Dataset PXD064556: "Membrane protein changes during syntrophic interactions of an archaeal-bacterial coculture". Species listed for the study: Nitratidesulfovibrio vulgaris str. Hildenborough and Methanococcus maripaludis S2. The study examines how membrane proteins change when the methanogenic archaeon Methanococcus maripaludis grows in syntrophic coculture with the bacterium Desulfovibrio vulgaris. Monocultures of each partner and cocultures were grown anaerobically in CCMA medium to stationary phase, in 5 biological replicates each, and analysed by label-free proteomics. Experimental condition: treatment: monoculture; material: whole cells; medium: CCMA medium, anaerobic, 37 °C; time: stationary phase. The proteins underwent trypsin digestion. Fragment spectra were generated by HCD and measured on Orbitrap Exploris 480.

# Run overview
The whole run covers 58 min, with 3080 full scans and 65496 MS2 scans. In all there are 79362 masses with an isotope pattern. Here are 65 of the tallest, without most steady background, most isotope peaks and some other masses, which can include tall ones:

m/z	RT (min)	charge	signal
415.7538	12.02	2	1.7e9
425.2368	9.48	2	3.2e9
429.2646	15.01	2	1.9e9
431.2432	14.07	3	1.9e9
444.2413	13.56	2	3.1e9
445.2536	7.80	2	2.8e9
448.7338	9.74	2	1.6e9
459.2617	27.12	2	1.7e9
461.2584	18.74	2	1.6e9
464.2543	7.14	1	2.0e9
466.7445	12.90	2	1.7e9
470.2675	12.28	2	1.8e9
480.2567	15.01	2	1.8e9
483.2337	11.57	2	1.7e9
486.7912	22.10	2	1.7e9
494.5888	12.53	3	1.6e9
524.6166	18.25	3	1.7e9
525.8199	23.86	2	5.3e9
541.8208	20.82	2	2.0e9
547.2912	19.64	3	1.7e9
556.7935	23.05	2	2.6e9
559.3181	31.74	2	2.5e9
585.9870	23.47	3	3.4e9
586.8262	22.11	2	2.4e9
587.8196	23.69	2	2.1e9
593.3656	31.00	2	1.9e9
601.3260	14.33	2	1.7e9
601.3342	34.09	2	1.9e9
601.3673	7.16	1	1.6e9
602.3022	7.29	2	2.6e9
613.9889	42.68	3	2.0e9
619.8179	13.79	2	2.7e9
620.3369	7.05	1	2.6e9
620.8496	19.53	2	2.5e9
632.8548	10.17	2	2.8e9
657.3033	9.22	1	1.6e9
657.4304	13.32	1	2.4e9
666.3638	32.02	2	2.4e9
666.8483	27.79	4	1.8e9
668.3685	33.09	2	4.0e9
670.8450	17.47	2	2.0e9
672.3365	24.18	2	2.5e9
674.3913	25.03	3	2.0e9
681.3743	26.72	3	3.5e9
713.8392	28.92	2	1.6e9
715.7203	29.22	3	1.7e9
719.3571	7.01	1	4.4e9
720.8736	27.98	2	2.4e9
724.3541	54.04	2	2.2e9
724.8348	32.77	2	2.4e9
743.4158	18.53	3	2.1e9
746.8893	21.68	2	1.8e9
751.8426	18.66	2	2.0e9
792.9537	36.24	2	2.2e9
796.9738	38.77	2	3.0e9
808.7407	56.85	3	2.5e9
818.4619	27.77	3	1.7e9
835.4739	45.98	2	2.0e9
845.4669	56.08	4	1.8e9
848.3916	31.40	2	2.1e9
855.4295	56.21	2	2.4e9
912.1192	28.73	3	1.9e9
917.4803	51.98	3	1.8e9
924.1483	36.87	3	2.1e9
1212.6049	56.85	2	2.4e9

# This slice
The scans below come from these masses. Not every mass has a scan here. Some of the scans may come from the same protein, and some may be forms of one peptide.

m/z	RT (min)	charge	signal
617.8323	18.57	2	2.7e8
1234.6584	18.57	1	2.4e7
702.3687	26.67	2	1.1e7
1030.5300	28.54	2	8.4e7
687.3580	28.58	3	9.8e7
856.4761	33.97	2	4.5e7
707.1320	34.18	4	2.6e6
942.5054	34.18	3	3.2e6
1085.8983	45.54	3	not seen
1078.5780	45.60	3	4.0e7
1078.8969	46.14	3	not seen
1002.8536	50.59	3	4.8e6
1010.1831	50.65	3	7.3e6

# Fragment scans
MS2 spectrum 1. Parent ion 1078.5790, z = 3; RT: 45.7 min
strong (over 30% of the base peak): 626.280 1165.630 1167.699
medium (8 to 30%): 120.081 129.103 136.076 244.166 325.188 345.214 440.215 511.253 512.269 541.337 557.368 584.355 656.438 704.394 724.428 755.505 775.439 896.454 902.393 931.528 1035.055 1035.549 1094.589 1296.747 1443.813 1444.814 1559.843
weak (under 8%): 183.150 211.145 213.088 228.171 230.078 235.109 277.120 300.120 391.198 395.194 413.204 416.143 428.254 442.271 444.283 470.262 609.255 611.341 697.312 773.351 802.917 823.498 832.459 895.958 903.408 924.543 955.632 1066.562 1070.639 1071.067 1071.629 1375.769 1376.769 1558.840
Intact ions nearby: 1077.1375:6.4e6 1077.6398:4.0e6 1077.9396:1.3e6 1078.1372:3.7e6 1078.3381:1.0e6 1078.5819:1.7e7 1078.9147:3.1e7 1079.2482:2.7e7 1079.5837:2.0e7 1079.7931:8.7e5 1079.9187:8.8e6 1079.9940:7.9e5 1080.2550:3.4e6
Marked peaks:
| m/z | ion |
|---|---|
| 244.166 | y2 |
| 345.214 | y3 |
| 444.283 | y4 |
| 557.368 | y5 |
| 656.438 | y6 |
| 755.505 | y7 |
| 1167.699 | y11 |
| 584.355 | y11++ |
| 1296.747 | y12 |
| 1443.813 | y13 |
| 1558.840 | y14 |
| 1035.055 | y19++ |
| 228.171 | b2 |
| 428.254 | b4 |
| 541.337 | b5 |
| 704.394 | b6 |
| 775.439 | b7 |
| 832.459 | b8 |
| 931.528 | b9 |
| 1094.589 | b10 |
| 1165.630 | b11 |
| 1375.769 | b13 |
| 802.917 | b15++ |
| 895.958 | b17++ |
| 129.103 | y1-H2O |
| 211.145 | b2-NH3 |
| 213.088 | int. PD |
| 230.078 | int. ND |
| 235.109 | int. YA |
| 277.120 | int. FE |
| 300.120 | int. PDS |
| 325.188 | int. PLN |
| 391.198 | int. YAGV |
| 413.204 | int. PDSI |
| 416.143 | int. NDAD |
| 440.215 | int. PLND |
| 442.271 | int. KEAI |
| 511.253 | int. PLNDA |
| 611.341 | int. PDSIVV |
| 626.280 | int. PLNDAD |
| 120.081 | immonium F |
| 136.076 | immonium Y |
| 896.454 | b17++ 13C |
| 1035.549 | y19++ 13C |
| 1376.769 | b13 13C |
| 1444.814 | y13 13C |
| 1559.843 | y14 13C |
Possible peptides:
1) VKEAIYAGVYAPLNDADFEPDSIVVLVTPK (prob. 0.99)
Source protein: Conserved hypothetical archaeal protein (MMP1637, Q6LWR9)

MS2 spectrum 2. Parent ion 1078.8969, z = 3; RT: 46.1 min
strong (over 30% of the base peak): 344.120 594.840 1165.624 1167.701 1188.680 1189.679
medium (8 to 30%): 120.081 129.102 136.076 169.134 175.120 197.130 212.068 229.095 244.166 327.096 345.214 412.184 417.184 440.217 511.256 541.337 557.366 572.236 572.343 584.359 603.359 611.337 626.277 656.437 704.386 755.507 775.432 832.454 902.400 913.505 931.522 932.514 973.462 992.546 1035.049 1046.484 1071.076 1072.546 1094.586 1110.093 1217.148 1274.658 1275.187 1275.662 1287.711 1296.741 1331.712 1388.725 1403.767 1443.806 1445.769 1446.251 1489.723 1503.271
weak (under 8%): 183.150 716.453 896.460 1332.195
Marked peaks:
| m/z | ion |
|---|---|
| 244.166 | y2 |
| 345.214 | y3 |
| 557.366 | y5 |
| 656.437 | y6 |
| 755.507 | y7 |
| 1167.701 | y11 |
| 584.359 | y11++ |
| 1296.741 | y12 |
| 1443.806 | y13 |
| 1035.049 | y19++ |
| 541.337 | b5 |
| 704.386 | b6 |
| 775.432 | b7 |
| 832.454 | b8 |
| 931.522 | b9 |
| 1094.586 | b10 |
| 1165.624 | b11 |
| 129.102 | y1-H2O |
| 913.505 | b9-H2O |
| 440.217 | int. PLND |
| 611.337 | int. PDSIVV |
| 626.277 | int. PLNDAD |
| 120.081 | immonium F |
| 136.076 | immonium Y |
Possible peptides:
1) VKEAIYAGVYAPLNDADFEPDSIVVLVTPK as its M+1 isotope (prob. 0.45)
2) VKEAIYAGVYAPLN(deam)DADFEPDSIVVLVTPK (prob. 0.40)
Source protein: Conserved hypothetical archaeal protein (MMP1637, Q6LWR9)

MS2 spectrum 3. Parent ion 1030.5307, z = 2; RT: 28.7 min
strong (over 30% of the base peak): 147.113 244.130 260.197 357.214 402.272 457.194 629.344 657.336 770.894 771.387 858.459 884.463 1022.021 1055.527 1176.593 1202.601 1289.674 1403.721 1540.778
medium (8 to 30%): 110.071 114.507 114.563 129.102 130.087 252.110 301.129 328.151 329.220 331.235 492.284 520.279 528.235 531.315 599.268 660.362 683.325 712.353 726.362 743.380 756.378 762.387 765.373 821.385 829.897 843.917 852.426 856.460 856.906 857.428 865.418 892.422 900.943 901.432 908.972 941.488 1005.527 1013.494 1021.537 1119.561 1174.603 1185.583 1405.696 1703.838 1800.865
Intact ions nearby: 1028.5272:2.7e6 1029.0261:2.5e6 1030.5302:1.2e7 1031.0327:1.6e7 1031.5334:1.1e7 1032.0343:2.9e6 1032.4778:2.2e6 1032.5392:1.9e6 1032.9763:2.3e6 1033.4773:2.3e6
Marked peaks:
| m/z | ion |
|---|---|
| 147.113 | y1 |
| 260.197 | y2 |
| 331.235 | y3 |
| 402.272 | y4 |
| 531.315 | y5 |
| 660.362 | y6 |
| 858.459 | y8 |
| 1005.527 | y9 |
| 1119.561 | y10 |
| 1176.593 | y11 |
| 1289.674 | y12 |
| 1403.721 | y13 |
| 1540.778 | y14 |
| 770.894 | y14++ |
| 1703.838 | y15 |
| 852.426 | y15++ |
| 908.972 | y16++ |
| 244.130 | b3 |
| 357.214 | b4 |
| 520.279 | b5 |
| 657.336 | b6 |
| 771.387 | b7 |
| 884.463 | b8 |
| 941.488 | b9 |
| 1055.527 | b10 |
| 1202.601 | b11 |
| 765.373 | b14++ |
| 829.897 | b15++ |
| 865.418 | b16++ |
| 1800.865 | b17 |
| 900.943 | b17++ |
| 129.102 | y1-H2O |
| 130.087 | y1-NH3 |
| 762.387 | y14-NH3++ |
| 843.917 | y15-NH3++ |
| 1185.583 | b11-NH3 |
| 821.385 | b15-NH3++ |
| 856.906 | b16-NH3++ |
| 892.422 | b17-NH3++ |
| 329.220 | a4 |
| 492.284 | a5 |
| 629.344 | a6 |
| 1174.603 | a11 |
| 1022.021 | prec-NH3++ |
| 252.110 | int. HN |
| 301.129 | int. YH |
| 328.151 | int. PTE |
| 457.194 | int. PTEE |
| 528.235 | int. PTEEA |
| 599.268 | int. PTEEAA |
| 110.071 | immonium H |
Possible peptides:
1) SGVLYHNLGNFPTEEAAIK (prob. 0.99)
Source protein: Conserved hypothetical archaeal protein (MMP1637, Q6LWR9)

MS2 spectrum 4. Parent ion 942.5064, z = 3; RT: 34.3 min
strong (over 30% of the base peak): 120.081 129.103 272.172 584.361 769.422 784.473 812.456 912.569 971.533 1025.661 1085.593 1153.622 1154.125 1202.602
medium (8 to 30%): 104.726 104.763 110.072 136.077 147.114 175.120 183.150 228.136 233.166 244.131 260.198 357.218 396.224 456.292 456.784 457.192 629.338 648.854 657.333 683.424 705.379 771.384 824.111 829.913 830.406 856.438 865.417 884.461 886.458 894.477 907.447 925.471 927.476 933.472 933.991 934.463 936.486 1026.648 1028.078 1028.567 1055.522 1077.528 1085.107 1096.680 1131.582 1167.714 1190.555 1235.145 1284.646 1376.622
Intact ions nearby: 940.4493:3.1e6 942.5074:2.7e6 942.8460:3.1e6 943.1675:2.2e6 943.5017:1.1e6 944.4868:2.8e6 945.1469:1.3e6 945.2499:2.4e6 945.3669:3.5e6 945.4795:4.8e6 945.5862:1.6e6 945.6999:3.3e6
Compared with scan 3, the neutral mass is about 765.45 Da heavier. Recurring here: that scan's b3, b4, b6, b7, b8, b10, b11 and b16++. Shifted by that mass, divided by the ion's charge: scan 3's y1 to 912.569 (y8 here), y2 to 1025.661 (y9 here), y3 to 1096.680 (y10 here), y4 to 1167.714 (y11 here), y14++ to 1153.622 (y21++ here).
Marked peaks:
| m/z | ion |
|---|---|
| 175.120 | y1 |
| 272.172 | y2 |
| 456.292 | y4 |
| 584.361 | y5 |
| 683.424 | y6 |
| 784.473 | y7 |
| 912.569 | y8 |
| 456.784 | y8++ |
| 1025.661 | y9 |
| 1096.680 | y10 |
| 1167.714 | y11 |
| 812.456 | y15++ |
| 971.533 | y18++ |
| 1028.078 | y19++ |
| 1085.107 | y20++ |
| 1153.622 | y21++ |
| 1235.145 | y22++ |
| 244.131 | b3 |
| 357.218 | b4 |
| 657.333 | b6 |
| 771.384 | b7 |
| 884.461 | b8 |
| 1055.522 | b10 |
| 1202.602 | b11 |
| 865.417 | b16++ |
| 933.991 | y17-H2O++ |
| 936.486 | prec-H2O+++ |
| 228.136 | int. NL |
| 457.192 | int. PTEE |
| 110.072 | immonium H |
| 120.081 | immonium F |
| 136.077 | immonium Y |
| 1154.125 | y21++ 13C |
Possible peptides:
1) SGVLYHNLGNFPTEEAAIKTVQAIPR (prob. 0.99)
Source protein: Conserved hypothetical archaeal protein (MMP1637, Q6LWR9)

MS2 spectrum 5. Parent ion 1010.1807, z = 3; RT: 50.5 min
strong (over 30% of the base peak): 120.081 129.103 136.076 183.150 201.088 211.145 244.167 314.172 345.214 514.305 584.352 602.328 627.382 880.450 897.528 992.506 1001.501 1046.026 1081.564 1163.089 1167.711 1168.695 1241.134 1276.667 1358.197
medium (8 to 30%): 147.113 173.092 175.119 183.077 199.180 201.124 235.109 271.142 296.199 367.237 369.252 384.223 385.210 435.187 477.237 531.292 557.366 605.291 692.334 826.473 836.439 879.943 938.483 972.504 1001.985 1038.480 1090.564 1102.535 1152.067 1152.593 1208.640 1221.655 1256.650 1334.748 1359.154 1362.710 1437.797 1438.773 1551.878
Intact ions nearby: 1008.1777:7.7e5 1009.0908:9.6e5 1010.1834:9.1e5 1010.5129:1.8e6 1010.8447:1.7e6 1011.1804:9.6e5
Marked peaks:
| m/z | ion |
|---|---|
| 147.113 | y1 |
| 244.167 | y2 |
| 345.214 | y3 |
| 557.366 | y5 |
| 1167.711 | y11 |
| 584.352 | y11++ |
| 1046.026 | y19++ |
| 1081.564 | y20++ |
| 1163.089 | y21++ |
| 1241.134 | y23++ |
| 1276.667 | y24++ |
| 1358.197 | y25++ |
| 201.088 | b2 |
| 314.172 | b3 |
| 477.237 | b4 |
| 605.291 | b6 |
| 129.103 | y1-H2O |
| 369.252 | y7-H2O++ |
| 183.077 | b2-H2O |
| 173.092 | a2 |
| 183.150 | int. PL-CO |
| 201.124 | int. SI |
| 211.145 | int. PL |
| 235.109 | int. YA |
| 120.081 | immonium F |
| 136.076 | immonium Y |
Possible peptides:
1) EAIYAGVYAPLNDADFEPDSIVVLVTPK plus a sodium ion in place of a proton (+21.982 Da), site not determined (prob. 0.40)
Source protein: Conserved hypothetical archaeal protein (MMP1637, Q6LWR9), if the peptide is right

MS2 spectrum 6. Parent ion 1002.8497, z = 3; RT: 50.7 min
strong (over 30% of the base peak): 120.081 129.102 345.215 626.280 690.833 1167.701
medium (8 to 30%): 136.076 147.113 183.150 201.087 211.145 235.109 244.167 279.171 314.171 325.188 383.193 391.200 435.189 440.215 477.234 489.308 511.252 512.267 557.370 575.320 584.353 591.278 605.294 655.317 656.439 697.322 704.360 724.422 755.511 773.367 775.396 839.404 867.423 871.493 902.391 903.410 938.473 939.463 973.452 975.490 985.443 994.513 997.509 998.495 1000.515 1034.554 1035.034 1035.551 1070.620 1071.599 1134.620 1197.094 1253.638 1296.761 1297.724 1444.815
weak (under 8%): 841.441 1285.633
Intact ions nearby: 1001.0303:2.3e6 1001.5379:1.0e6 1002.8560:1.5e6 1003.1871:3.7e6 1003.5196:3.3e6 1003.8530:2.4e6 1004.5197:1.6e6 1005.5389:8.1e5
Compared with scan 1, this peptide measures about 227.19 Da lighter. Shared peaks include that scan's y3, y5, y6, y7, y11, y11++, y12 and y19++.
Marked peaks:
| m/z | ion |
|---|---|
| 147.113 | y1 |
| 244.167 | y2 |
| 345.215 | y3 |
| 557.370 | y5 |
| 656.439 | y6 |
| 755.511 | y7 |
| 1167.701 | y11 |
| 584.353 | y11++ |
| 1296.761 | y12 |
| 1035.034 | y19++ |
| 201.087 | b2 |
| 314.171 | b3 |
| 477.234 | b4 |
| 605.294 | b6 |
| 704.360 | b7 |
| 867.423 | b8 |
| 938.473 | b9 |
| 129.102 | y1-H2O |
| 183.150 | int. PL-CO |
| 211.145 | int. PL |
| 235.109 | int. YA |
| 325.188 | int. PLN |
| 391.200 | int. YAGV |
| 440.215 | int. PLND |
| 511.252 | int. PLNDA |
| 626.280 | int. PLNDAD |
| 120.081 | immonium F |
| 136.076 | immonium Y |
Possible peptides:
1) EAIYAGVYAPLNDADFEPDSIVVLVTPK (prob. 0.98)
Source protein: Conserved hypothetical archaeal protein (MMP1637, Q6LWR9)

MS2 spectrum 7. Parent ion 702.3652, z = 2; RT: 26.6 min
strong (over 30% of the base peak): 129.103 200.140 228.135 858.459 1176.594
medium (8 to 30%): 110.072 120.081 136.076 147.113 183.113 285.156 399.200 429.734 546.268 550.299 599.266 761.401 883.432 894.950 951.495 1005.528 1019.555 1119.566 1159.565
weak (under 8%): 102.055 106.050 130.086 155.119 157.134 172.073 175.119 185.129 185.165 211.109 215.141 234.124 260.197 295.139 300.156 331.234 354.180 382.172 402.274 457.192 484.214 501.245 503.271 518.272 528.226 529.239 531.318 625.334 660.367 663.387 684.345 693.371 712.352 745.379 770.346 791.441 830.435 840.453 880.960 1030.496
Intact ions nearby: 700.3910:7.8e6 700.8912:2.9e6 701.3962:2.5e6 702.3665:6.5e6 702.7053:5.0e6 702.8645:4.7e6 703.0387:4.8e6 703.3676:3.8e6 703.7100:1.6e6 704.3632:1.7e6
Compared with scan 3, the neutral mass is about 656.33 Da lighter. Recurring here: that scan's y2, y3, y4, y5, y8, y9, y10 and y11. Moved by the same mass: scan 3's b8 to 228.135 (b2 here), b9 to 285.156 (b3 here), b10 to 399.200 (b4 here), b11 to 546.268 (b5 here).
Marked peaks:
| m/z | ion |
|---|---|
| 147.113 | y1 |
| 260.197 | y2 |
| 331.234 | y3 |
| 402.274 | y4 |
| 531.318 | y5 |
| 761.401 | y7 |
| 858.459 | y8 |
| 429.734 | y8++ |
| 1005.528 | y9 |
| 503.271 | y9++ |
| 1119.566 | y10 |
| 1176.594 | y11 |
| 228.135 | b2 |
| 285.156 | b3 |
| 399.200 | b4 |
| 546.268 | b5 |
| 129.103 | y1-H2O |
| 130.086 | y1-NH3 |
| 840.453 | y8-H2O |
| 1159.565 | y11-NH3 |
| 211.109 | b2-NH3 |
| 382.172 | b4-NH3 |
| 529.239 | b5-NH3 |
| 200.140 | a2 |
| 518.272 | a5 |
| 157.134 | int. AI-CO |
| 172.073 | int. GN |
| 185.129 | int. AI |
| 457.192 | int. PTEE |
| 599.266 | int. PTEEAA |
| 102.055 | immonium E |
| 120.081 | immonium F |
Possible peptides:
1) NLGNFPTEEAAIK (prob. 0.99)
Source protein: Conserved hypothetical archaeal protein (MMP1637, Q6LWR9)

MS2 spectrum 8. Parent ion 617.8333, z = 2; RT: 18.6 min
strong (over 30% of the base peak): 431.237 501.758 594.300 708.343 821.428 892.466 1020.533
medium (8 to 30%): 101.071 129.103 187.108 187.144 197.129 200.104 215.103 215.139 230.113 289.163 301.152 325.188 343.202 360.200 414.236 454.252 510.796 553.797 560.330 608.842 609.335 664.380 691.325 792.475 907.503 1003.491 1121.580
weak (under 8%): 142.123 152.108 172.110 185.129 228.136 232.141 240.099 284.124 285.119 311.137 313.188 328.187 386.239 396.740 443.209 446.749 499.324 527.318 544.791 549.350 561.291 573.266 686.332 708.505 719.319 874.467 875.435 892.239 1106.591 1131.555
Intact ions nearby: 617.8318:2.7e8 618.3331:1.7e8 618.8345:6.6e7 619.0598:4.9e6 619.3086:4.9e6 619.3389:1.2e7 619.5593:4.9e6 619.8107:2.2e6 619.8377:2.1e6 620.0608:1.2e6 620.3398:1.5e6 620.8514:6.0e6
Marked peaks:
| m/z | ion |
|---|---|
| 232.141 | y2 |
| 289.163 | y3 |
| 360.200 | y4 |
| 431.237 | y5 |
| 594.300 | y6 |
| 708.343 | y7 |
| 821.428 | y8 |
| 892.466 | y9 |
| 1020.533 | y10 |
| 1121.580 | y11 |
| 561.291 | y11++ |
| 215.139 | b2 |
| 343.202 | b3 |
| 414.236 | b4 |
| 527.318 | b5 |
| 691.325 | y7-NH3 |
| 875.435 | y9-NH3 |
| 1003.491 | y10-NH3 |
| 197.129 | b2-H2O |
| 325.188 | b3-H2O |
| 187.144 | a2 |
| 386.239 | a4 |
| 499.324 | a5 |
| 172.110 | int. QA-CO |
| 185.129 | int. AL |
| 200.104 | int. QA |
| 228.136 | int. LN |
| 230.113 | int. TQ |
| 301.152 | int. TQA |
| 313.188 | int. QAL |
| 101.071 | immonium Q |
Possible peptides:
1) LTQALNYAAGGR (prob. 0.99)
Source protein: Conserved hypothetical archaeal protein (MMP1637, Q6LWR9)
Another precursor seems to contribute: DVLDKDVFRK/2 at m/z 617.85, with b2 215.103, b3 328.187, y4 549.350, y5 664.380, y6 792.475, y7 907.503

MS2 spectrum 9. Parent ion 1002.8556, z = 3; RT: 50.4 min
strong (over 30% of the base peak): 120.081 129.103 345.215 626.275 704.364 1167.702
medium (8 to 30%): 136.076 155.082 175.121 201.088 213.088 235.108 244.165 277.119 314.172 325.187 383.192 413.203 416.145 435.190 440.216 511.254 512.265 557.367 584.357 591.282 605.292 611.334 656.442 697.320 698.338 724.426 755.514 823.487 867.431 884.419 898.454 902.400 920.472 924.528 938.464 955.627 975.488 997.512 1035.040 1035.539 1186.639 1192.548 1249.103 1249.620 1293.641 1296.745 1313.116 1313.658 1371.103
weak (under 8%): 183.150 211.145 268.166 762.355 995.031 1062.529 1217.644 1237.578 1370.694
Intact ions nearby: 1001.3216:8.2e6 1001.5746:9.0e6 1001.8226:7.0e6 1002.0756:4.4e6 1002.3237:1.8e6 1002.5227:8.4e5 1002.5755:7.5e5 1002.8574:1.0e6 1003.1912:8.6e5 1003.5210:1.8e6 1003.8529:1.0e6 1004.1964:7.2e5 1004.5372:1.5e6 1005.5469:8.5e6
Same precursor as scan 6 and at about the same time. Recurring here: scan 6's y3, y5, y6, y7, y11, y11++, y12 and y19++.
Marked peaks:
| m/z | ion |
|---|---|
| 244.165 | y2 |
| 345.215 | y3 |
| 557.367 | y5 |
| 656.442 | y6 |
| 755.514 | y7 |
| 955.627 | y9 |
| 1167.702 | y11 |
| 584.357 | y11++ |
| 1296.745 | y12 |
| 1035.040 | y19++ |
| 201.088 | b2 |
| 314.172 | b3 |
| 605.292 | b6 |
| 704.364 | b7 |
| 867.431 | b8 |
| 938.464 | b9 |
| 129.103 | y1-H2O |
| 183.150 | int. PL-CO |
| 211.145 | int. PL |
| 213.088 | int. PD |
| 235.108 | int. YA |
| 277.119 | int. FE |
| 325.187 | int. PLN |
| 413.203 | int. PDSI |
| 416.145 | int. NDAD |
| 440.216 | int. PLND |
| 511.254 | int. PLNDA |
| 120.081 | immonium F |
| 136.076 | immonium Y |
| 1035.539 | y19++ 13C |
Possible peptides:
1) EAIYAGVYAPLNDADFEPDSIVVLVTPK (prob. 0.98)
Source protein: Conserved hypothetical archaeal protein (MMP1637, Q6LWR9)

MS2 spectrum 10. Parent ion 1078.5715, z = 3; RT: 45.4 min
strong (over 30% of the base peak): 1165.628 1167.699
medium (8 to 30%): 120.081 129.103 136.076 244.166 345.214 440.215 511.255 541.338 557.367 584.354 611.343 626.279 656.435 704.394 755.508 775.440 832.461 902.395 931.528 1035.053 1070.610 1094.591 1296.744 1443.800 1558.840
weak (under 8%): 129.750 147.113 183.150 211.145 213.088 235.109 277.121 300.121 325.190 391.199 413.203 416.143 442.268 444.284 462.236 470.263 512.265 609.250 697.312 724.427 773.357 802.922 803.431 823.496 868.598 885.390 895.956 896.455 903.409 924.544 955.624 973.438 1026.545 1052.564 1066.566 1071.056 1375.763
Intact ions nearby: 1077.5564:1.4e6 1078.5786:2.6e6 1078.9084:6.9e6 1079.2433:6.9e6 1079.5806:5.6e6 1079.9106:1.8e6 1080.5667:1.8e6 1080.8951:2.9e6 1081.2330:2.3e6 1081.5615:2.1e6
Same precursor as scan 1 and at about the same time. Shared peaks include that scan's y6, y7, y11, y11++, y12, y13, y14 and y19++.
Marked peaks:
| m/z | ion |
|---|---|
| 147.113 | y1 |
| 244.166 | y2 |
| 345.214 | y3 |
| 444.284 | y4 |
| 557.367 | y5 |
| 656.435 | y6 |
| 755.508 | y7 |
| 868.598 | y8 |
| 955.624 | y9 |
| 1167.699 | y11 |
| 584.354 | y11++ |
| 1296.744 | y12 |
| 1443.800 | y13 |
| 1558.840 | y14 |
| 1035.053 | y19++ |
| 541.338 | b5 |
| 704.394 | b6 |
| 775.440 | b7 |
| 832.461 | b8 |
| 931.528 | b9 |
| 1094.591 | b10 |
| 1165.628 | b11 |
| 1375.763 | b13 |
| 802.922 | b15++ |
| 895.956 | b17++ |
| 129.103 | y1-H2O |
| 1026.545 | y19-NH3++ |
| 211.145 | b2-NH3 |
| 213.088 | int. PD |
| 235.109 | int. YA |
| 277.121 | int. FE |
| 300.121 | int. PDS |
| 325.190 | int. PLN |
| 391.199 | int. YAGV |
| 413.203 | int. PDSI |
| 416.143 | int. NDAD |
| 440.215 | int. PLND |
| 442.268 | int. KEAI |
| 511.255 | int. PLNDA |
| 611.343 | int. PDSIVV |
| 626.279 | int. PLNDAD |
| 120.081 | immonium F |
| 136.076 | immonium Y |
| 803.431 | b15++ 13C |
| 896.455 | b17++ 13C |
Possible peptides:
1) VKEAIYAGVYAPLNDADFEPDSIVVLVTPK (prob. 0.99)
Source protein: Conserved hypothetical archaeal protein (MMP1637, Q6LWR9)

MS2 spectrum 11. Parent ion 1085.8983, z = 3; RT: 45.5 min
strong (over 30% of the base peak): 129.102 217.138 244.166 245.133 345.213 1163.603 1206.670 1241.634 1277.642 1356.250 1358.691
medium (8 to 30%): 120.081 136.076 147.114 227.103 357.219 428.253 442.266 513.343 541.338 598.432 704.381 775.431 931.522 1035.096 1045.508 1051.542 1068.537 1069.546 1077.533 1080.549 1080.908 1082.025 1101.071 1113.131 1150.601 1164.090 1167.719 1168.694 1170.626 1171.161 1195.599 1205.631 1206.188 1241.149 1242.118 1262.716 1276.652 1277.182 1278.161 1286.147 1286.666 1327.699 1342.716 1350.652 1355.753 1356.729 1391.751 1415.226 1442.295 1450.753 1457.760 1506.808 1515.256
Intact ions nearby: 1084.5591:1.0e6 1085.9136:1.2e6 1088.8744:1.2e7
Marked peaks:
| m/z | ion |
|---|---|
| 147.114 | y1 |
| 244.166 | y2 |
| 345.213 | y3 |
| 1167.719 | y11 |
| 1241.149 | y23++ |
| 1276.652 | y24++ |
| 357.219 | b3 |
| 428.253 | b4 |
| 541.338 | b5 |
| 775.431 | b7 |
| 931.522 | b9 |
| 129.102 | y1-H2O |
| 1242.118 | b23-H2O++ |
| 513.343 | a5 |
| 120.081 | immonium F |
| 136.076 | immonium Y |
Possible peptides:
1) VKEAIYAGVYAPLNDADFEPDSIVVLVTPK, carrying a sodium ion in place of a proton (+21.982 Da) at an undetermined site (prob. 0.40)
Source protein: Conserved hypothetical archaeal protein (MMP1637, Q6LWR9), if the peptide is right

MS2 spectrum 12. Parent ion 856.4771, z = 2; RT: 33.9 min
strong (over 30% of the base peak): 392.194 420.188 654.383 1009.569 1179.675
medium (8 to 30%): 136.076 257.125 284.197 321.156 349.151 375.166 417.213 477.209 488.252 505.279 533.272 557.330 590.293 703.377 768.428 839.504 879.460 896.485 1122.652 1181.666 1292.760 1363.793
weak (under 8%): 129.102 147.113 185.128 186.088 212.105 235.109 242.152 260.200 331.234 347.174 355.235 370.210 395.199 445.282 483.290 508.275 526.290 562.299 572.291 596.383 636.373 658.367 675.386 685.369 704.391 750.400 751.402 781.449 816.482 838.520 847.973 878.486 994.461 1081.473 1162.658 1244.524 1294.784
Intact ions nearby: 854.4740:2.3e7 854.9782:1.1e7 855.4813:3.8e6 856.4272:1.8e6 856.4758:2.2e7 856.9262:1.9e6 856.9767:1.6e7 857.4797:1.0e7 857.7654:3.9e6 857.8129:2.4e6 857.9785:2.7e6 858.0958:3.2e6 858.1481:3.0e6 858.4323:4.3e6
Marked peaks:
| m/z | ion |
|---|---|
| 147.113 | y1 |
| 260.200 | y2 |
| 331.234 | y3 |
| 557.330 | y5 |
| 654.383 | y6 |
| 768.428 | y7 |
| 896.485 | y8 |
| 1009.569 | y9 |
| 1122.652 | y10 |
| 1179.675 | y11 |
| 1292.760 | y12 |
| 1363.793 | y13 |
| 186.088 | b3 |
| 349.151 | b4 |
| 420.188 | b5 |
| 533.272 | b6 |
| 590.293 | b7 |
| 703.377 | b8 |
| 129.102 | y1-H2O |
| 636.373 | y6-H2O |
| 751.402 | y7-NH3 |
| 879.460 | y8-NH3 |
| 1162.658 | y11-NH3 |
| 685.369 | b8-H2O |
| 321.156 | a4 |
| 392.194 | a5 |
| 505.279 | a6 |
| 562.299 | a7 |
| 675.386 | a8 |
| 185.128 | int. AI |
| 212.105 | int. NP |
| 235.109 | int. AY |
| 242.152 | int. LQ |
| 284.197 | int. IGI |
| 355.235 | int. ILQ |
| 508.275 | int. PPEAL |
| 136.076 | immonium Y |
Possible peptides:
1) GGAYAIGILQNPPEALK (prob. 0.99)
Source protein: Conserved hypothetical archaeal protein (MMP1637, Q6LWR9)

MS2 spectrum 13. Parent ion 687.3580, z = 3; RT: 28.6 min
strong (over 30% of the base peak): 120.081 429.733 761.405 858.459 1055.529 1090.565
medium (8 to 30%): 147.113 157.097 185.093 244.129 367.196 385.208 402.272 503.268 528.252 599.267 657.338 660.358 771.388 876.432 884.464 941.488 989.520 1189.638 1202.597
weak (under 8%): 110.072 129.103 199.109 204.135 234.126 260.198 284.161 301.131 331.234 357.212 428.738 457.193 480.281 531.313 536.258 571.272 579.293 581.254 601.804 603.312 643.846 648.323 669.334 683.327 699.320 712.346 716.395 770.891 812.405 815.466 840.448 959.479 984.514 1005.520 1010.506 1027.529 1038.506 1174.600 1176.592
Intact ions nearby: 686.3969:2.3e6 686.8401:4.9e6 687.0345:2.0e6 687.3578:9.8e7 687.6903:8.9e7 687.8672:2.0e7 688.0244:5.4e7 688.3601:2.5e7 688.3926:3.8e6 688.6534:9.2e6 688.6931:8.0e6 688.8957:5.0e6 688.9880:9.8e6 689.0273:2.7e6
Same neutral mass as scan 3, at another charge and at about the same time. Recurring here: scan 3's y3, y4, y5, y6, y8, y9, y11 and y14++.
Marked peaks:
| m/z | ion |
|---|---|
| 147.113 | y1 |
| 260.198 | y2 |
| 331.234 | y3 |
| 402.272 | y4 |
| 531.313 | y5 |
| 660.358 | y6 |
| 761.405 | y7 |
| 858.459 | y8 |
| 429.733 | y8++ |
| 1005.520 | y9 |
| 503.268 | y9++ |
| 1176.592 | y11 |
| 770.891 | y14++ |
| 244.129 | b3 |
| 357.212 | b4 |
| 657.338 | b6 |
| 884.464 | b8 |
| 941.488 | b9 |
| 1055.529 | b10 |
| 1202.597 | b11 |
| 601.804 | b11++ |
| 129.103 | y1-H2O |
| 840.448 | y8-H2O |
| 1038.506 | b10-NH3 |
| 1027.529 | a10 |
| 1174.600 | a11 |
| 157.097 | int. GV |
| 199.109 | int. PT |
| 301.131 | int. YH |
| 457.193 | int. PTEE |
| 599.267 | int. PTEEAA |
| 110.072 | immonium H |
| 120.081 | immonium F |
Possible peptides:
1) SGVLYHNLGNFPTEEAAIK (prob. 0.99)
Source protein: Conserved hypothetical archaeal protein (MMP1637, Q6LWR9)
Another precursor seems to contribute: SPVTIDIDESIGK/2 at m/z 687.36, with b2 185.093, y2 204.135, b3 284.161, b4 385.208, y6 648.323, y8 876.432, y9 989.520, y10 1090.565, y11 1189.638

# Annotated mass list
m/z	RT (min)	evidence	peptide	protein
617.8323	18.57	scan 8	LTQALNYAAGGR	Conserved hypothetical archaeal protein (Q6LWR9)
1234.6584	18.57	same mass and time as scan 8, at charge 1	LTQALNYAAGGR	Conserved hypothetical archaeal protein (Q6LWR9)
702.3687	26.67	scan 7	NLGNFPTEEAAIK	Conserved hypothetical archaeal protein (Q6LWR9)
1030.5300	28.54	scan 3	SGVLYHNLGNFPTEEAAIK	Conserved hypothetical archaeal protein (Q6LWR9)
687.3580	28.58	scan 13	SGVLYHNLGNFPTEEAAIK	Conserved hypothetical archaeal protein (Q6LWR9)
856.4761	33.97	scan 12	GGAYAIGILQNPPEALK	Conserved hypothetical archaeal protein (Q6LWR9)
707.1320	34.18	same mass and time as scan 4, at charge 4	SGVLYHNLGNFPTEEAAIKTVQAIPR	Conserved hypothetical archaeal protein (Q6LWR9)
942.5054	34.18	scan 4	SGVLYHNLGNFPTEEAAIKTVQAIPR	Conserved hypothetical archaeal protein (Q6LWR9)
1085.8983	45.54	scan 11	VKEAIYAGVYAPLNDADFEPDSIVVLVTPK with a sodium ion in place of a proton (+21.982 Da) (unlocalised) (only a guess)	Conserved hypothetical archaeal protein (Q6LWR9), if the peptide is right
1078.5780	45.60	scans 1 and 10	VKEAIYAGVYAPLNDADFEPDSIVVLVTPK	Conserved hypothetical archaeal protein (Q6LWR9)
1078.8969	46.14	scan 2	VKEAIYAGVYAPLNDADFEPDSIVVLVTPK as its M+1 isotope (uncertain)	Conserved hypothetical archaeal protein (Q6LWR9)
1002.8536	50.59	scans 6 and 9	EAIYAGVYAPLNDADFEPDSIVVLVTPK	Conserved hypothetical archaeal protein (Q6LWR9)
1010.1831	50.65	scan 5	EAIYAGVYAPLNDADFEPDSIVVLVTPK plus a sodium ion in place of a proton (+21.982 Da), site not determined (only a guess)	Conserved hypothetical archaeal protein (Q6LWR9), if the peptide is right

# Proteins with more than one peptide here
- Scans 1, 2, 3, 4, 6, 7, 8, 9, 10, 12 and 13: 7 peptides of Conserved hypothetical archaeal protein (MMP1637, Q6LWR9). These scans cover residues 73-145 and 150-161 of its 230 residues. Scans 5 and 11 may belong here too.